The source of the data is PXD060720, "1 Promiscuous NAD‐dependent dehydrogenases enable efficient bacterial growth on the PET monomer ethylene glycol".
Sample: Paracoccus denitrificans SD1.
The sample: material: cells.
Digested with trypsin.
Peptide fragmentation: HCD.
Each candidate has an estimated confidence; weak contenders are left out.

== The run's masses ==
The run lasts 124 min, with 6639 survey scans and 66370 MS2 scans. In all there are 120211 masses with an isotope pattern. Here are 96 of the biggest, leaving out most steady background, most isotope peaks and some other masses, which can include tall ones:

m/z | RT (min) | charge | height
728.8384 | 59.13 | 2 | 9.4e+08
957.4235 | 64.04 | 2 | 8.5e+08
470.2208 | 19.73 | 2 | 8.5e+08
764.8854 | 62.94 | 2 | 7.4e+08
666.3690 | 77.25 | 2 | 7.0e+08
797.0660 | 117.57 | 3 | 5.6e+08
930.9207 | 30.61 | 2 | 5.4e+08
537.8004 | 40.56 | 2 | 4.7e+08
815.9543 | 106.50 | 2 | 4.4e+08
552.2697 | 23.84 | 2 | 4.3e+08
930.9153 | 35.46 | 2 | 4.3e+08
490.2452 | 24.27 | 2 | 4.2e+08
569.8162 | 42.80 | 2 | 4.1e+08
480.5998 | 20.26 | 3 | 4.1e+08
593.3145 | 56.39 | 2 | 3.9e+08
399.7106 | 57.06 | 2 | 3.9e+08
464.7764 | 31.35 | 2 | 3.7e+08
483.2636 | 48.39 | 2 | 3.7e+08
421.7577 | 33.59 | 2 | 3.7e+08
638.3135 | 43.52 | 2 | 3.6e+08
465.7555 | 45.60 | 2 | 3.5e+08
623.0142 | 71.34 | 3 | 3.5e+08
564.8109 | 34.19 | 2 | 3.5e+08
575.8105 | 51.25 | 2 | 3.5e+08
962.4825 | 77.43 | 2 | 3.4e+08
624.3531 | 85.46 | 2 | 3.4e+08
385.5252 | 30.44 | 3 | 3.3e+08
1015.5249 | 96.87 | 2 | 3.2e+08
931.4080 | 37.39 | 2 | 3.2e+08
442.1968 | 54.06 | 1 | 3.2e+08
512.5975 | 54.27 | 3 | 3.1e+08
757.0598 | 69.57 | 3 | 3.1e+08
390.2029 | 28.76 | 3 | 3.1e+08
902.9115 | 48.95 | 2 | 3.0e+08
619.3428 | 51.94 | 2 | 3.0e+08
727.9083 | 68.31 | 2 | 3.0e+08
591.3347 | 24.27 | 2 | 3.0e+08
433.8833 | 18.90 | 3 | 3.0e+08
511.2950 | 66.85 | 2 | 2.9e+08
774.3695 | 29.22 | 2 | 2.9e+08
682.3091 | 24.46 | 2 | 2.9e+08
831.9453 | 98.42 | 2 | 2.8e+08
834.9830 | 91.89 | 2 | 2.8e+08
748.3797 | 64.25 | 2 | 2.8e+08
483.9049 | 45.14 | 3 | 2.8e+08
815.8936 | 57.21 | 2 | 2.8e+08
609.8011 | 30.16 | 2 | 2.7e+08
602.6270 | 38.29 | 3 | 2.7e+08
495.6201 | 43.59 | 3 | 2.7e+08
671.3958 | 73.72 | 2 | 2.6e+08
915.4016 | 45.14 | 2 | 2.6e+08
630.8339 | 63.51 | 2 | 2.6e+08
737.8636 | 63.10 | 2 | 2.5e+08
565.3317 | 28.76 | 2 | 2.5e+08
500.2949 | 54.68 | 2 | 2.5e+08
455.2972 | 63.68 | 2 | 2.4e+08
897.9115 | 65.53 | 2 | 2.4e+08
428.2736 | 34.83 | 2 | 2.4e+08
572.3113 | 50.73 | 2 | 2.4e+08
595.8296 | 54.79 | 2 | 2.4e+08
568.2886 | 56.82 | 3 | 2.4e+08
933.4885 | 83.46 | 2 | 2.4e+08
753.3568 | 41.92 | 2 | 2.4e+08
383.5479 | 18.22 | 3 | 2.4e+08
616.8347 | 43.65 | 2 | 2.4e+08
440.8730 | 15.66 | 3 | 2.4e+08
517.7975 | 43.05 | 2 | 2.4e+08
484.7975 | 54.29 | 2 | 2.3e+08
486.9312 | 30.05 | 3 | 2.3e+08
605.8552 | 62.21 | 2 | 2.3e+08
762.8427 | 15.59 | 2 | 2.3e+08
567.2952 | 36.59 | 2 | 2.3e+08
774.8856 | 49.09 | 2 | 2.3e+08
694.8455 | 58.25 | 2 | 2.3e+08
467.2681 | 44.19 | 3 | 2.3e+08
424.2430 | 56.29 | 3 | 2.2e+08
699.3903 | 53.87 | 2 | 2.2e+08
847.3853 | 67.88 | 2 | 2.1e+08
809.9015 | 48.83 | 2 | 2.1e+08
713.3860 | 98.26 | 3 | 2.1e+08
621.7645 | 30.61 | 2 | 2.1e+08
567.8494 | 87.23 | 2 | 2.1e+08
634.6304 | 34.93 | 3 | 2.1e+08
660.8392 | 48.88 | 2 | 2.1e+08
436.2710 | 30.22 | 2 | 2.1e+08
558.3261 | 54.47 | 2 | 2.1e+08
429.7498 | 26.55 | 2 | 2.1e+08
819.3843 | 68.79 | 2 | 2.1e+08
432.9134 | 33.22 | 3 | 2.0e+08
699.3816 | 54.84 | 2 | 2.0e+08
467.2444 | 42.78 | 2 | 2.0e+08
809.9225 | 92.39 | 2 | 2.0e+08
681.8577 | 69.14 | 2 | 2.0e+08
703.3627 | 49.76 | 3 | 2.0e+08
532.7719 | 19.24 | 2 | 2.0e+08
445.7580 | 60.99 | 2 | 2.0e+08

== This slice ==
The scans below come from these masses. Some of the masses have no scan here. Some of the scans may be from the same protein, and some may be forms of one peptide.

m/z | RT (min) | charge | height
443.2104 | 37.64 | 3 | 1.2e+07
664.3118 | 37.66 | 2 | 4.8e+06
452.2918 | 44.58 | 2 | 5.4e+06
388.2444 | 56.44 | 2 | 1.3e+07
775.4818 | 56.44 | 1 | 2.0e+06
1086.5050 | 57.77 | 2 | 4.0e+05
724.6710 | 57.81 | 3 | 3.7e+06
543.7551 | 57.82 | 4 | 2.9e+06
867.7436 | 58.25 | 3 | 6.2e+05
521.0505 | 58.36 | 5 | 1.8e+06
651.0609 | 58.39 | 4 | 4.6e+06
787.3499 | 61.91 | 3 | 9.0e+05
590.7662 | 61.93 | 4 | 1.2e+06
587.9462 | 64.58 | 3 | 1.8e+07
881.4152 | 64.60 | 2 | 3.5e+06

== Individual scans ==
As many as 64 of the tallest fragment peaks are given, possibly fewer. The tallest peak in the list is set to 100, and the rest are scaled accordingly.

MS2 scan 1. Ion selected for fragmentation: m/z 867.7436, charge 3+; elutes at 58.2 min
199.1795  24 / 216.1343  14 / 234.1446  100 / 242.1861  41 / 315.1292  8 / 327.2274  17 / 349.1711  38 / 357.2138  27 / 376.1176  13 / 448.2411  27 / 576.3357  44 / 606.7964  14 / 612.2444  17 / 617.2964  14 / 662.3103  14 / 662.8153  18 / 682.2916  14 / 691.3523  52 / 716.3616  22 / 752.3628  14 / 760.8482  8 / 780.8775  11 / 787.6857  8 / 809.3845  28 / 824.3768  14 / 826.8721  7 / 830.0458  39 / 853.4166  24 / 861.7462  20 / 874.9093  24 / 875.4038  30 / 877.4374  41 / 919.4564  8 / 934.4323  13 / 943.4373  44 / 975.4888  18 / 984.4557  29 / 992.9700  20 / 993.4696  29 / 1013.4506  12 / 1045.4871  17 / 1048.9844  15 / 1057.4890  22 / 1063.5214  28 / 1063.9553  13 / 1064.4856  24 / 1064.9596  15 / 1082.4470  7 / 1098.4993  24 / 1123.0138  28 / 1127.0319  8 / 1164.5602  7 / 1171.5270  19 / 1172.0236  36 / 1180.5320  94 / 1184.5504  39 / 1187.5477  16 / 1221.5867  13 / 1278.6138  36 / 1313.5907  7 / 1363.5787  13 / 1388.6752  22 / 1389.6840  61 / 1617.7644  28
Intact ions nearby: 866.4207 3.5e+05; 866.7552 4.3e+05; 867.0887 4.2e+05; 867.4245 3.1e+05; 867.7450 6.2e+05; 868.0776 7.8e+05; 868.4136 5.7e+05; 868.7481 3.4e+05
Peaks accounted for:
mz,ion
234.14,y2 +SK
349.17,y3 +D
448.24,y4 +V
576.34,y5 +K
691.35,y6 +D
877.44,y7 +W
1063.52,y8 +W
1164.56,y9 +T
1221.59,y10 +G
1278.61,y11 +G
752.36,y13^2+ +PQ
780.88,y14^2+ +G
1617.76,y15 +G
809.38,y15^2+
874.91,y16^2+ +M
943.44,y17^2+ +H
992.97,y18^2+ +V
1057.49,y19^2+ +E
1123.01,y20^2+ +M
1180.53,y21^2+ +D
830.05,y22^3+ +K
242.19,b2 +LK
357.21,b3 +D
617.30,b5 +ME
716.36,b6 +V
853.42,b7 +H
984.46,b8 +M
1098.50,b10 +GG
662.31,b12^2+ +PQ
1013.45,b18^2+
1127.03,b20^2+ +KV
1184.55,b21^2+ +D
216.13,y2-H2O
1388.68,y12-H2O
934.43,y17-H2O^2+
1048.98,y19-NH3^2+
1171.53,y21-H2O^2+
1172.02,y21-NH3^2+
760.85,b15-H2O^2+
861.75,parent-H2O^3+
376.12,internal DME
662.82,b12^2+ M+1
875.40,y16^2+ M+1
993.47,y18^2+ M+1
Call: LKDMEVHMGGPQGGTWWDKVDSK
Confidence: 0.99
Protein: 2,3,4,5-tetrahydropyridine-2,6-dicarboxylate N-succinyltransferase (dapD, A1B507)

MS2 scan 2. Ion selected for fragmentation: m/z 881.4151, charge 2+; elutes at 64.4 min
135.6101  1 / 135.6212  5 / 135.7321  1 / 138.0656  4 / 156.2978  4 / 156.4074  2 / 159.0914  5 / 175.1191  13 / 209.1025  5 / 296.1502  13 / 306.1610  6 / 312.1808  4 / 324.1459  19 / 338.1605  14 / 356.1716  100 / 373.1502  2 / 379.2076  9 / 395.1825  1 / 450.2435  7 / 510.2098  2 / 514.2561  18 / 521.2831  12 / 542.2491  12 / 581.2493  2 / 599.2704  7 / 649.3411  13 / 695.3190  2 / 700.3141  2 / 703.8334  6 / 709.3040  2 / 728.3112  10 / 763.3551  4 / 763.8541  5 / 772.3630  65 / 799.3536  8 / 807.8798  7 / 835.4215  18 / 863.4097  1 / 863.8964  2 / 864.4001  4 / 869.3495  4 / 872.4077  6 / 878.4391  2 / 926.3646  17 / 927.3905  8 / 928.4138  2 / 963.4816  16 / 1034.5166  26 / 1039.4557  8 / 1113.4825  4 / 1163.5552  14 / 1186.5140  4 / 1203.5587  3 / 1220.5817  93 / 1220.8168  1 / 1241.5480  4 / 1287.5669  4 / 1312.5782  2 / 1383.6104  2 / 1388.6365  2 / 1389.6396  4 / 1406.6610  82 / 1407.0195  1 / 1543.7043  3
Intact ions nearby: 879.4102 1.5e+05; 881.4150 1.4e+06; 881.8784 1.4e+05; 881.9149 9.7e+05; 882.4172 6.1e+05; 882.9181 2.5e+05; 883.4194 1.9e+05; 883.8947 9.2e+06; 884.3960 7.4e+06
Peaks accounted for:
mz,ion
175.12,y1 +R
379.21,y3 +GF
450.24,y4 +A
521.28,y5 +A
649.34,y6 +Q
835.42,y7 +W
963.48,y8 +Q
1034.52,y9 +A
1163.56,y10 +E
1220.58,y11 +G
1406.66,y12 +W
703.83,y12^2+
1543.70,y13 +H
772.36,y13^2+
807.88,y14^2+ +A
356.17,b3 +FAH
542.25,b4 +W
599.27,b5 +G
728.31,b6 +E
799.35,b7 +A
1113.48,b9 +QW
1241.55,b10 +Q
1312.58,b11 +A
1383.61,b12 +A
1203.56,y11-NH3
1388.64,y12-H2O
1389.64,y12-NH3
695.32,y12-NH3^2+
763.36,y13-H2O^2+
763.85,y13-NH3^2+
338.16,b3-H2O
514.26,a4
872.41,parent-H2O^2+
209.10,internal AH
296.15,internal HW-CO
324.15,internal HW
373.15,internal WGE
395.18,internal AHW
510.21,internal HWGE
159.09,immonium W
Call: FAHWGEAQWQAAGFR
Confidence: 0.99
Protein: 2,3,4,5-tetrahydropyridine-2,6-dicarboxylate N-succinyltransferase (dapD, A1B507)

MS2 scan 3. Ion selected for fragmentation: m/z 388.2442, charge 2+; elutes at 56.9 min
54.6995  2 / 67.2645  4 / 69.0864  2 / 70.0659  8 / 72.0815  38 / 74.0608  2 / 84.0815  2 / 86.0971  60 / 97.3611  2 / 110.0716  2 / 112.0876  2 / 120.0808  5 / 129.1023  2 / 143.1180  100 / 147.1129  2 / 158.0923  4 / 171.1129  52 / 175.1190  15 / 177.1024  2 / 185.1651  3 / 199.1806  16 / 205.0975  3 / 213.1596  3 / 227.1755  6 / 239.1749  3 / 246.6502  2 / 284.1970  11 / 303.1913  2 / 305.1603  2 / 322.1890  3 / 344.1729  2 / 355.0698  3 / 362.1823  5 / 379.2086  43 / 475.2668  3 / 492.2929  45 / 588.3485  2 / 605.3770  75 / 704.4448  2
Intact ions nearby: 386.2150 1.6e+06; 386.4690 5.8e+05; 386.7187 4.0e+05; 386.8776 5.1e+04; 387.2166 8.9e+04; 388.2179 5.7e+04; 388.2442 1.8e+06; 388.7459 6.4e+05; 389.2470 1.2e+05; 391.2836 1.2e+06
Peaks accounted for:
mz,ion
175.12,y1 +R
322.19,y2 +F
379.21,y3 +G
492.29,y4 +L
246.65,y4^2+
605.38,y5 +L
303.19,y5^2+
704.44,y6 +V
171.11,b2 +AV
284.20,b3 +L
158.09,y1-NH3
305.16,y2-NH3
362.18,y3-NH3
475.27,y4-NH3
588.35,y5-NH3
143.12,a2
177.10,internal GF-CO
185.17,internal VL-CO
199.18,internal LL-CO
205.10,internal GF
213.16,internal VL
227.18,internal LL
72.08,immonium V
86.10,immonium L/I
112.09,immonium R-NH3
120.08,immonium F
Call: AVLLGFR
Confidence: 0.99
Protein: 2,3,4,5-tetrahydropyridine-2,6-dicarboxylate N-succinyltransferase (dapD, A1B507)

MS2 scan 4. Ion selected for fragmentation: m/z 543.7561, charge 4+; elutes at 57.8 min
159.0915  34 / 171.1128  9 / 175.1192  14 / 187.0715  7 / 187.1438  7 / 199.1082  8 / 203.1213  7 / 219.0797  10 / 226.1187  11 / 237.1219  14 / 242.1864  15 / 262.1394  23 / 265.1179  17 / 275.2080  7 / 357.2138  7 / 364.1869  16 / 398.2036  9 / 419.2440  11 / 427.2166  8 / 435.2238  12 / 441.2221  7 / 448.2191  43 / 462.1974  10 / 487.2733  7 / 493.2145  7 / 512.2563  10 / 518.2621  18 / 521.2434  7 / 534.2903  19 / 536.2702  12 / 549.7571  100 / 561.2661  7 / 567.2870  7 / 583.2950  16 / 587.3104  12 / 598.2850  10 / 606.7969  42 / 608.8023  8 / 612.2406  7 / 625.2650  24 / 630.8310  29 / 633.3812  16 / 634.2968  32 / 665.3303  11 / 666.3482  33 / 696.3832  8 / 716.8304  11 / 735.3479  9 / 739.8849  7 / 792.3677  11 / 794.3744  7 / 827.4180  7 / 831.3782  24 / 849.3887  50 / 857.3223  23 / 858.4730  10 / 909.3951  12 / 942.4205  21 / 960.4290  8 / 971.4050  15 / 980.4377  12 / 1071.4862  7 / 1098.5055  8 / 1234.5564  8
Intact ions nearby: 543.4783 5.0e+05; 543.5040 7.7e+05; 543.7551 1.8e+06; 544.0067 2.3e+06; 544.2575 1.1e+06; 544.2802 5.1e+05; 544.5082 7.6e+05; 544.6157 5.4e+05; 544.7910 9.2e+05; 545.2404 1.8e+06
Against scan 1, this peptide measures about 429.21 Da lighter. Recurring here: scan 1's b2, b3 and b10. Moved by the same mass: that scan's y6 to 262.14 (y2 here), y7 to 448.22 (y3 here), y8 to 634.30 (y4 here), y9 to 735.35 (y5 here), y10 to 792.37 (y6 here).
Peaks accounted for:
mz,ion
262.14,y2 +DK
448.22,y3 +W
634.30,y4 +W
735.35,y5 +T
792.37,y6 +G
849.39,y7 +G
242.19,b2 +LK
357.21,b3 +D
427.22,b7^2+
521.24,b9^2+ +MG
1098.51,b10 +G
549.76,b10^2+
598.29,b11^2+ +P
831.38,y7-H2O
960.43,y8-NH3
159.09,immonium W
Call: LKDMEVHMGGPQGGTWWDK
Confidence: 0.99
Protein: 2,3,4,5-tetrahydropyridine-2,6-dicarboxylate N-succinyltransferase (dapD, A1B507)

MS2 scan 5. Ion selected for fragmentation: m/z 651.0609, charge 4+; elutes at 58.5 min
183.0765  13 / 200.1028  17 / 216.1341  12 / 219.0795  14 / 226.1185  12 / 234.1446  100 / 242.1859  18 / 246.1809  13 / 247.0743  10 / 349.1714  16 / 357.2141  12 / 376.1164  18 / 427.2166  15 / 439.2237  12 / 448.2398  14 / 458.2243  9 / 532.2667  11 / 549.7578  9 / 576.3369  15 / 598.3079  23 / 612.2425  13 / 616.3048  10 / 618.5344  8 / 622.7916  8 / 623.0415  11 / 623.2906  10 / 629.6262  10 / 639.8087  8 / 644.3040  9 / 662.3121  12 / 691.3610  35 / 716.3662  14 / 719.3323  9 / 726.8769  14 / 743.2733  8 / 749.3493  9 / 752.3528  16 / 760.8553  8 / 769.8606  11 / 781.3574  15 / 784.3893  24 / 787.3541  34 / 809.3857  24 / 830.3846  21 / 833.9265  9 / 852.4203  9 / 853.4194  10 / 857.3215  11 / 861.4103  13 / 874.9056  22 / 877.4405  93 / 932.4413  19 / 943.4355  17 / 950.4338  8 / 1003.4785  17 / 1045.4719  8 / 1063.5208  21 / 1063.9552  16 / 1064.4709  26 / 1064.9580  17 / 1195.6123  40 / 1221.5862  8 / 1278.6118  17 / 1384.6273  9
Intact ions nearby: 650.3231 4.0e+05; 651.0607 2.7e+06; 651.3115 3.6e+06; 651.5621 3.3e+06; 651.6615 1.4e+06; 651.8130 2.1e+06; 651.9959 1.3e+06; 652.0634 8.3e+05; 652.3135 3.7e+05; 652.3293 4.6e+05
The same neutral mass as scan 1, in a different charge state and at about the same time. Shared peaks include that scan's y6, y7, y8, y10, y11, y15^2+, y16^2+ and y17^2+.
Peaks accounted for:
mz,ion
234.14,y2 +SK
349.17,y3 +D
448.24,y4 +V
576.34,y5 +K
691.36,y6 +D
877.44,y7 +W
439.22,y7^2+
1063.52,y8 +W
532.27,y8^2+
1221.59,y10 +GT
1278.61,y11 +G
639.81,y11^2+
809.39,y15^2+
874.91,y16^2+ +M
943.44,y17^2+ +H
787.35,y21^3+
622.79,y22^4+ +K
242.19,b2 +LK
357.21,b3 +D
716.37,b6 +MEV
853.42,b7 +H
427.22,b7^2+
549.76,b10^2+ +MGG
662.31,b12^2+ +PQ
719.33,b14^2+ +GG
769.86,b15^2+ +T
216.13,y2-H2O
760.86,b15-H2O^2+
219.08,internal DM-CO
226.12,internal PQ
247.07,internal DM
376.12,internal DME
458.22,internal DKVD
623.04,y22^4+ M+1
623.29,y22^4+ M+2
Call: LKDMEVHMGGPQGGTWWDKVDSK
Confidence: 0.99
Protein: 2,3,4,5-tetrahydropyridine-2,6-dicarboxylate N-succinyltransferase (dapD, A1B507)

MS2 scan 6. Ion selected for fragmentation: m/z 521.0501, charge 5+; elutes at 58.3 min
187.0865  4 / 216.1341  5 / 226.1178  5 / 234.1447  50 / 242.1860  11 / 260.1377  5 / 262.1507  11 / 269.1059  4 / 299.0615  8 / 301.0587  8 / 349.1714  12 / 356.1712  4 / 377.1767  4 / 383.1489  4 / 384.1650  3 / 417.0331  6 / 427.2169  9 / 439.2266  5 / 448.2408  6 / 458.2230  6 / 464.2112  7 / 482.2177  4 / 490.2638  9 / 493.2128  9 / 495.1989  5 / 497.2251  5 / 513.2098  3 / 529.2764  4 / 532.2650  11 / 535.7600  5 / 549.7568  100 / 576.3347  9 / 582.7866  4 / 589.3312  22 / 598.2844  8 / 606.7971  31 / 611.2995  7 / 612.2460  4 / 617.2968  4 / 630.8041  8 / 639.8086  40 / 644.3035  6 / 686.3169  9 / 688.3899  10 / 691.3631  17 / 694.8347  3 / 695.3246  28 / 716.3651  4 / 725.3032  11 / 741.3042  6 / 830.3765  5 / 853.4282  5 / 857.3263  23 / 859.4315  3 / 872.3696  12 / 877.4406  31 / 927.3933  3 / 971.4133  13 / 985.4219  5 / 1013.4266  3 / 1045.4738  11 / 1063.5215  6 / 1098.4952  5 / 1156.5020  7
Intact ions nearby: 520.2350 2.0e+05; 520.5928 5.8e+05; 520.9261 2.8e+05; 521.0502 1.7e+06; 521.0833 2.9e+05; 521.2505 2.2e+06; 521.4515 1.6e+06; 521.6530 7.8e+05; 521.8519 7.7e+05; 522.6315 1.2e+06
The same neutral mass as scan 5, at another charge and at about the same time. Recurring here: that scan's y4, y5, y6, y7, y7^2+, y8, y8^2+ and y11^2+.
Peaks accounted for:
mz,ion
234.14,y2 +SK
349.17,y3 +D
448.24,y4 +V
576.33,y5 +K
691.36,y6 +D
877.44,y7 +W
439.23,y7^2+
1063.52,y8 +W
532.27,y8^2+
582.79,y9^2+ +T
611.30,y10^2+ +G
639.81,y11^2+ +G
242.19,b2 +LK
617.30,b5 +DME
716.37,b6 +V
853.43,b7 +H
427.22,b7^2+
549.76,b10^2+ +MGG
598.28,b11^2+ +P
216.13,y2-H2O
859.43,y7-H2O
630.80,y11-H2O^2+
694.83,y12-H2O^2+
695.32,y12-NH3^2+
226.12,internal PQ
269.11,internal HM
383.15,internal HMGG
458.22,internal DKVD
529.28,internal WDKV
Call: LKDMEVHMGGPQGGTWWDKVDSK
Confidence: 0.99
Protein: 2,3,4,5-tetrahydropyridine-2,6-dicarboxylate N-succinyltransferase (dapD, A1B507)

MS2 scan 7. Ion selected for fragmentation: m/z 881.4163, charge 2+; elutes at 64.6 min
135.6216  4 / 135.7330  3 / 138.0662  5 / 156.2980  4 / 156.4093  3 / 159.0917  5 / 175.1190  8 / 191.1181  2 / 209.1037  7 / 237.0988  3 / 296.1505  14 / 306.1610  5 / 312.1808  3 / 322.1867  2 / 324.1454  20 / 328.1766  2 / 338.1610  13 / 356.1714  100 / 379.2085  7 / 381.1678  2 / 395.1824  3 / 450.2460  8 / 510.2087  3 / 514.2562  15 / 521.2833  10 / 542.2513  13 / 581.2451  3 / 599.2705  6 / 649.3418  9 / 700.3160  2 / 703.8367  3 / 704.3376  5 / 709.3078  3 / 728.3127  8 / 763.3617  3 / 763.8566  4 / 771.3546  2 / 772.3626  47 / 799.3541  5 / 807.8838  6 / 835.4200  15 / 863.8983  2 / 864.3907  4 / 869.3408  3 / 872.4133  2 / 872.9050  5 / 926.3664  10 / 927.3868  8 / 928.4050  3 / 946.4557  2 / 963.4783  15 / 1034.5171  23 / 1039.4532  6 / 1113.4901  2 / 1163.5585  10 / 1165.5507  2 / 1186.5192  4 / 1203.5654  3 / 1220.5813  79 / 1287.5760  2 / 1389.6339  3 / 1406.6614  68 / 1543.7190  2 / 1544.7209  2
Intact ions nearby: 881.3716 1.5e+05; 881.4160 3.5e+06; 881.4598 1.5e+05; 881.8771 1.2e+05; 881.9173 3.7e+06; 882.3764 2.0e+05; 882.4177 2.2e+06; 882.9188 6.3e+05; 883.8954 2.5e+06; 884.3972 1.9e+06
The same precursor as scan 2 and at about the same time. Recurring here: that scan's y9, y10, y11, y12, y12^2+, y13, y13^2+ and y14^2+.
Peaks accounted for:
mz,ion
175.12,y1 +R
322.19,y2 +F
379.21,y3 +G
450.25,y4 +A
521.28,y5 +A
649.34,y6 +Q
835.42,y7 +W
963.48,y8 +Q
1034.52,y9 +A
1163.56,y10 +E
1220.58,y11 +G
1406.66,y12 +W
703.84,y12^2+
1543.72,y13 +H
772.36,y13^2+
807.88,y14^2+ +A
356.17,b3 +FAH
542.25,b4 +W
599.27,b5 +G
728.31,b6 +E
799.35,b7 +A
1113.49,b9 +QW
946.46,y8-NH3
1389.63,y12-NH3
763.36,y13-H2O^2+
763.86,y13-NH3^2+
338.16,b3-H2O
191.12,a2
328.18,a3
514.26,a4
700.32,a6
771.35,a7
872.41,parent-H2O^2+
872.91,parent-NH3^2+
209.10,internal AH
296.15,internal HW-CO
324.15,internal HW
381.17,internal HWG
395.18,internal AHW
510.21,internal HWGE
159.09,immonium W
704.34,y12^2+ M+1
1544.72,y13 M+1
Call: FAHWGEAQWQAAGFR
Confidence: 0.99
Protein: 2,3,4,5-tetrahydropyridine-2,6-dicarboxylate N-succinyltransferase (dapD, A1B507)

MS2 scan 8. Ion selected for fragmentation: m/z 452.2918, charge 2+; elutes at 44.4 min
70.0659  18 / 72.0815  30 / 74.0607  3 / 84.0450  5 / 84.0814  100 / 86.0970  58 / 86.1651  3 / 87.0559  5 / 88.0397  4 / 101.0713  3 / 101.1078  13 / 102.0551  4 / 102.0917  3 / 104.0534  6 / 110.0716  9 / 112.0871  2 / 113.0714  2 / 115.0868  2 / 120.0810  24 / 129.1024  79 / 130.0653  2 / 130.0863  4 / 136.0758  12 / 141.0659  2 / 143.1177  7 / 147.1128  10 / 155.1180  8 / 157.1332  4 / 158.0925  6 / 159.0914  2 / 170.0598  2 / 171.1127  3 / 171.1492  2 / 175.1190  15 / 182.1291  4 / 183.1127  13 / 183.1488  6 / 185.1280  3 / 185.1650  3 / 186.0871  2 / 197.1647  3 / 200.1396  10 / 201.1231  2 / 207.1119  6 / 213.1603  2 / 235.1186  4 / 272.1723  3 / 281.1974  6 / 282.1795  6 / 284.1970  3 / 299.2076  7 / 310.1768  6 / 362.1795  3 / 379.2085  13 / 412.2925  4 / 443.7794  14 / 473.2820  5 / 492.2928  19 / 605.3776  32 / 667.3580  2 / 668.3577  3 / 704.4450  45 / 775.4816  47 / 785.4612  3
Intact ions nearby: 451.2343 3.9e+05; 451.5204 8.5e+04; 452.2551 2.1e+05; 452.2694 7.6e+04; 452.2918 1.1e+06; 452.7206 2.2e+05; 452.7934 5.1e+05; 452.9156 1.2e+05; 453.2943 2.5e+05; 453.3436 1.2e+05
Compared with scan 3, the neutral mass is about 128.10 Da heavier. The peaks in common include that scan's y1, y3, y4, y5 and y6. Shifted by that mass: that scan's b2 to 299.21 (b3 here), b3 to 412.29 (b4 here).
Peaks accounted for:
mz,ion
175.12,y1 +R
379.21,y3 +GF
492.29,y4 +L
605.38,y5 +L
704.45,y6 +V
775.48,y7 +A
200.14,b2 +KA
299.21,b3 +V
412.29,b4 +L
158.09,y1-NH3
362.18,y3-NH3
182.13,b2-H2O
183.11,b2-NH3
281.20,b3-H2O
282.18,b3-NH3
101.11,a1
443.78,parent-NH3^2+
143.12,internal AV-CO
171.11,internal AV
185.17,internal VL-CO
213.16,internal VL
284.20,internal AVL
72.08,immonium V
84.08,immonium K-NH3
86.10,immonium L/I
112.09,immonium R-NH3
120.08,immonium F
Call: KAVLLGFR
Confidence: 0.99
Protein: 2,3,4,5-tetrahydropyridine-2,6-dicarboxylate N-succinyltransferase (dapD, A1B507)

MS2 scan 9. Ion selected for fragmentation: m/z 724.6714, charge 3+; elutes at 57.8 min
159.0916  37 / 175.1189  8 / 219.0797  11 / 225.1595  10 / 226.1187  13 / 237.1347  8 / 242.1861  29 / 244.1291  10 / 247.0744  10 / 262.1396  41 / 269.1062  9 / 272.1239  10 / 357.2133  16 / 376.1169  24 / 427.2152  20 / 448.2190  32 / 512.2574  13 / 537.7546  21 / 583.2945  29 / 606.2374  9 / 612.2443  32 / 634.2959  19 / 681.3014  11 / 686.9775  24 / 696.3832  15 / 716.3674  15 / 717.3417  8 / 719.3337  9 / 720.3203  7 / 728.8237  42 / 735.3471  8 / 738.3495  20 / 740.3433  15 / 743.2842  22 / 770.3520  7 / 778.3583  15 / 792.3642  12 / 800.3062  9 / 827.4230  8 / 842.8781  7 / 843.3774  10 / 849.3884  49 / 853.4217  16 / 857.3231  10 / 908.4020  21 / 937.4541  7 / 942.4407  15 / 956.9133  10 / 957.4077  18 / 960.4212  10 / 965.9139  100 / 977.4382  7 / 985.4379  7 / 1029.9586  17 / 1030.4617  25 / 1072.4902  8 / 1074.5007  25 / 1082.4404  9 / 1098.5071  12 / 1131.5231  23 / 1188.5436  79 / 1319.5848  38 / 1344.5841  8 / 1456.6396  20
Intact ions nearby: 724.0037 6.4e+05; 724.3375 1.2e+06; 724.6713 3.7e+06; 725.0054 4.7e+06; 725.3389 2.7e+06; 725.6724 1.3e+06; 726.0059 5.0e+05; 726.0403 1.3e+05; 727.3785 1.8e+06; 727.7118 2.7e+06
The same neutral mass as scan 4, in a different charge state and at about the same time. Shared peaks include scan 4's b7^2+, b10, y2, y3, y4, y5, y6 and y7.
Peaks accounted for:
mz,ion
262.14,y2 +DK
448.22,y3 +W
634.30,y4 +W
735.35,y5 +T
792.36,y6 +G
849.39,y7 +G
977.44,y8 +Q
1074.50,y9 +P
537.75,y9^2+
1131.52,y10 +G
1188.54,y11 +G
1319.58,y12 +M
1456.64,y13 +H
728.82,y13^2+
778.36,y14^2+ +V
842.88,y15^2+ +E
908.40,y16^2+ +M
965.91,y17^2+ +D
1029.96,y18^2+ +K
686.98,y18^3+
242.19,b2 +LK
357.21,b3 +D
716.37,b6 +MEV
853.42,b7 +H
427.22,b7^2+
1098.51,b10 +MGG
719.33,b14^2+
244.13,y2-H2O
717.34,y5-H2O
960.42,y8-NH3
956.91,y17-H2O^2+
957.41,y17-NH3^2+
225.16,b2-NH3
219.08,internal DM-CO
226.12,internal PQ
237.13,internal VH
247.07,internal DM
269.11,internal HM
376.12,internal DME
159.09,immonium W
843.38,y15^2+ M+1
1030.46,y18^2+ M+1
Call: LKDMEVHMGGPQGGTWWDK
Confidence: 0.99
Protein: 2,3,4,5-tetrahydropyridine-2,6-dicarboxylate N-succinyltransferase (dapD, A1B507)

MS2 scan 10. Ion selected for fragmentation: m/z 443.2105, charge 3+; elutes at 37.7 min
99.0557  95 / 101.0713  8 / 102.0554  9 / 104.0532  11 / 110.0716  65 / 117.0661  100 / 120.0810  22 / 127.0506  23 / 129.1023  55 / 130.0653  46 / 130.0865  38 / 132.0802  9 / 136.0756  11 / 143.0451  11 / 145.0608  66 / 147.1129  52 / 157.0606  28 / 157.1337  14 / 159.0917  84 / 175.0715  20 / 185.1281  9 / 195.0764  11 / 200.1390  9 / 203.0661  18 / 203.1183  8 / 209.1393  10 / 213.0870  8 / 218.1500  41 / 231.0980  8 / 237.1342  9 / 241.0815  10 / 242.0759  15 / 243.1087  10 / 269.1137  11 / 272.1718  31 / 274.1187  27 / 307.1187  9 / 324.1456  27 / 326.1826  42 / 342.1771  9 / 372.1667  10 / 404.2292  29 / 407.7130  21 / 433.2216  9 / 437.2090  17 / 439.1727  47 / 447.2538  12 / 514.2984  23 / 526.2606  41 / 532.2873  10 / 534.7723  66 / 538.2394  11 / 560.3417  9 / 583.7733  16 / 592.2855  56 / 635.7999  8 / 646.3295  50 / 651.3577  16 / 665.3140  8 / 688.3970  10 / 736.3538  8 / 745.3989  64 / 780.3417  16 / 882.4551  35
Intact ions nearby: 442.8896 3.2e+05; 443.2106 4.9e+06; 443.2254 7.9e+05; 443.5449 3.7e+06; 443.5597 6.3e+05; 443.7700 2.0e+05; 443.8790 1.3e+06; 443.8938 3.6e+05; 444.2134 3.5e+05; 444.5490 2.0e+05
Peaks accounted for:
mz,ion
147.11,y1 +K
218.15,y2 +A
404.23,y3 +W
532.29,y4 +Q
646.33,y5 +N
745.40,y6 +V
882.46,y7 +H
534.77,y8^2+ +W
592.29,y9^2+ +D
635.80,y10^2+ +S
145.06,b2 +GS
129.10,y1-H2O
130.09,y1-NH3
200.14,y2-H2O
433.22,y7-NH3^2+
526.26,y8-NH3^2+
583.77,y9-NH3^2+
127.05,b2-H2O
242.08,b3-H2O
117.07,a2
437.21,parent-H2O^3+
175.07,internal SD-CO
203.07,internal SD
209.14,internal HV-CO
237.13,internal HV
243.11,internal NQ
324.15,internal WH
342.18,internal VNQ
439.17,internal DWH
538.24,internal DWHV
101.07,immonium Q
110.07,immonium H
159.09,immonium W
Call: GSDWHVNQWAK
Confidence: 0.99
Protein: 2,3,4,5-tetrahydropyridine-2,6-dicarboxylate N-succinyltransferase (dapD, A1B507)

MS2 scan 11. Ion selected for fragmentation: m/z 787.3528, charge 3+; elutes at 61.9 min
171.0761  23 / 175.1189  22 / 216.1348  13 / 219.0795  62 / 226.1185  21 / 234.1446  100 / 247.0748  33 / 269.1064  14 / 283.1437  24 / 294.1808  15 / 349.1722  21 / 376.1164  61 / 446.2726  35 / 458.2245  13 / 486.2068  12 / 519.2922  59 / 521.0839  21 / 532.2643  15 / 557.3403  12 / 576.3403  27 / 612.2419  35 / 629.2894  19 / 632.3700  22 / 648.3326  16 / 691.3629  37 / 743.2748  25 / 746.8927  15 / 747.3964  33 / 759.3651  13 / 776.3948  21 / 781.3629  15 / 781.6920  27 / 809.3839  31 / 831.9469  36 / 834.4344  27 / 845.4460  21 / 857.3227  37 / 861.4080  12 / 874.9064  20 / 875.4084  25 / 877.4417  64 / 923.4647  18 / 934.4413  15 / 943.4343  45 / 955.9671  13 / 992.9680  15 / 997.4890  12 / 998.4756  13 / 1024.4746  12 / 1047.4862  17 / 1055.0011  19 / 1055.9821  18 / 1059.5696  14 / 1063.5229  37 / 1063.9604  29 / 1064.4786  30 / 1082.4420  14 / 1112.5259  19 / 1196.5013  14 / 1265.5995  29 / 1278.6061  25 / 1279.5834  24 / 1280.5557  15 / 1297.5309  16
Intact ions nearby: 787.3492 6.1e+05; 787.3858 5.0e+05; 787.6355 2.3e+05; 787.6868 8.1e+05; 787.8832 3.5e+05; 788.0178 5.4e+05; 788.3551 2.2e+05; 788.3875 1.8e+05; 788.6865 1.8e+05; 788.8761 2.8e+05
Relative to scan 1, this peptide measures about 241.17 Da lighter. The peaks in common include scan 1's y6, y7, y8, y11, y15^2+, y16^2+, y17^2+ and y18^2+. Moved by the same mass, divided by the ion's charge: that scan's b5 to 376.12 (b3 here), b7 to 612.24 (b5 here), b8 to 743.27 (b6 here), b10 to 857.32 (b8 here), b21^2+ to 1063.96 (b19^2+ here).
Peaks accounted for:
mz,ion
234.14,y2 +SK
349.17,y3 +D
576.34,y5 +KV
691.36,y6 +D
877.44,y7 +W
1063.52,y8 +W
532.26,y8^2+
1278.61,y11 +GGT
809.38,y15^2+
874.91,y16^2+ +M
943.43,y17^2+ +H
992.97,y18^2+ +V
247.07,b2 +DM
376.12,b3 +E
612.24,b5 +VH
743.27,b6 +M
857.32,b8 +GG
1082.44,b10 +PQ
1297.53,b13 +GGT
1063.96,b19^2+
216.13,y2-H2O
934.44,y17-H2O^2+
219.08,a2
226.12,internal PQ
269.11,internal HM
458.22,internal DKVD
875.41,y16^2+ M+1
Call: DMEVHMGGPQGGTWWDKVDSK
Confidence: 0.99
Protein: 2,3,4,5-tetrahydropyridine-2,6-dicarboxylate N-succinyltransferase (dapD, A1B507)

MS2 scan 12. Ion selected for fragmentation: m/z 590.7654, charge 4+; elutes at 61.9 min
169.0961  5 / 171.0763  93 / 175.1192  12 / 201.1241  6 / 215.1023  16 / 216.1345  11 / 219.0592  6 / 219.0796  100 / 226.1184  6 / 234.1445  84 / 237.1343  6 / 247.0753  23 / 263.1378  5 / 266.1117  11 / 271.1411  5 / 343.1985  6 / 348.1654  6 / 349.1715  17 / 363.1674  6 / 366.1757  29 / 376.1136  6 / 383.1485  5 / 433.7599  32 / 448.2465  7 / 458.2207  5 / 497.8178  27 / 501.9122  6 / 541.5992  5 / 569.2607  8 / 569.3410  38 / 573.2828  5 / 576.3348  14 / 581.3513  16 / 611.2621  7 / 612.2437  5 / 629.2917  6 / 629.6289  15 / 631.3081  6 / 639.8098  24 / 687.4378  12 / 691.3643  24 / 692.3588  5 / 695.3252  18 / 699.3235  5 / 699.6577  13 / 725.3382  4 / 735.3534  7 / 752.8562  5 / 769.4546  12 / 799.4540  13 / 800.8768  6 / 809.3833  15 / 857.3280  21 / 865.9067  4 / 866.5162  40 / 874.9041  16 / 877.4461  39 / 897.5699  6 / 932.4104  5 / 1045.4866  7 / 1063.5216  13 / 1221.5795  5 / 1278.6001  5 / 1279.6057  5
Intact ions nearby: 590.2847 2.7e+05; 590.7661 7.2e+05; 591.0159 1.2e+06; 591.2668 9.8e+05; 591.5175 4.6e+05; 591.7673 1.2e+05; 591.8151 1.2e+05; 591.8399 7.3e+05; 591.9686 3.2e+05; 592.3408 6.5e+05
Same neutral mass as scan 11, at another charge and at about the same time. The peaks in common include scan 11's y3, y5, y6, y7, y8, y11, y15^2+ and y16^2+.
Peaks accounted for:
mz,ion
234.14,y2 +SK
349.17,y3 +D
448.25,y4 +V
576.33,y5 +K
691.36,y6 +D
877.45,y7 +W
1063.52,y8 +W
1221.58,y10 +GT
1278.60,y11 +G
639.81,y11^2+
501.91,y13^3+ +PQ
809.38,y15^2+ +GG
874.90,y16^2+ +M
629.29,y17^3+ +H
247.08,b2 +DM
376.11,b3 +E
612.24,b5 +VH
857.33,b8 +MGG
216.13,y2-H2O
695.33,y12-NH3^2+
800.88,y15-NH3^2+
865.91,y16-H2O^2+
219.08,a2
215.10,internal VD
226.12,internal PQ
237.13,internal VH
343.20,internal DKV
348.17,internal EVH-H2O
366.18,internal EVH
383.15,internal HMGG
458.22,internal DKVD
1279.61,y11 M+1
Call: DMEVHMGGPQGGTWWDKVDSK
Confidence: 0.99
Protein: 2,3,4,5-tetrahydropyridine-2,6-dicarboxylate N-succinyltransferase (dapD, A1B507)

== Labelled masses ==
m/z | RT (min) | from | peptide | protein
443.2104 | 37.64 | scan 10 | GSDWHVNQWAK | dapD
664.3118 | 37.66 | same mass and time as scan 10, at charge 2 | GSDWHVNQWAK | dapD
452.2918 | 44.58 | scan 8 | KAVLLGFR | dapD
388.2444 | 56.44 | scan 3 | AVLLGFR | dapD
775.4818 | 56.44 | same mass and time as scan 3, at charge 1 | AVLLGFR | dapD
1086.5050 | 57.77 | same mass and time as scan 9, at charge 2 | LKDMEVHMGGPQGGTWWDK | dapD
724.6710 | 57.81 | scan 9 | LKDMEVHMGGPQGGTWWDK | dapD
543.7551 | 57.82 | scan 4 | LKDMEVHMGGPQGGTWWDK | dapD
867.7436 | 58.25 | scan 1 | LKDMEVHMGGPQGGTWWDKVDSK | dapD
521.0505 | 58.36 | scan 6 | LKDMEVHMGGPQGGTWWDKVDSK | dapD
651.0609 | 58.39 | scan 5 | LKDMEVHMGGPQGGTWWDKVDSK | dapD
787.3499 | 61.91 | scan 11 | DMEVHMGGPQGGTWWDKVDSK | dapD
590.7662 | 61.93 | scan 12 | DMEVHMGGPQGGTWWDKVDSK | dapD
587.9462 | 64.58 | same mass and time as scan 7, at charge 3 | FAHWGEAQWQAAGFR | dapD
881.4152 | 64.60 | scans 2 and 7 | FAHWGEAQWQAAGFR | dapD

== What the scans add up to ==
- Scans 1, 2, 3, 4, 5, 6, 7, 8, 9, 10, 11 and 12: 7 peptides of 2,3,4,5-tetrahydropyridine-2,6-dicarboxylate N-succinyltransferase (dapD, A1B507). These scans cover residues 51-107 of its 274 residues.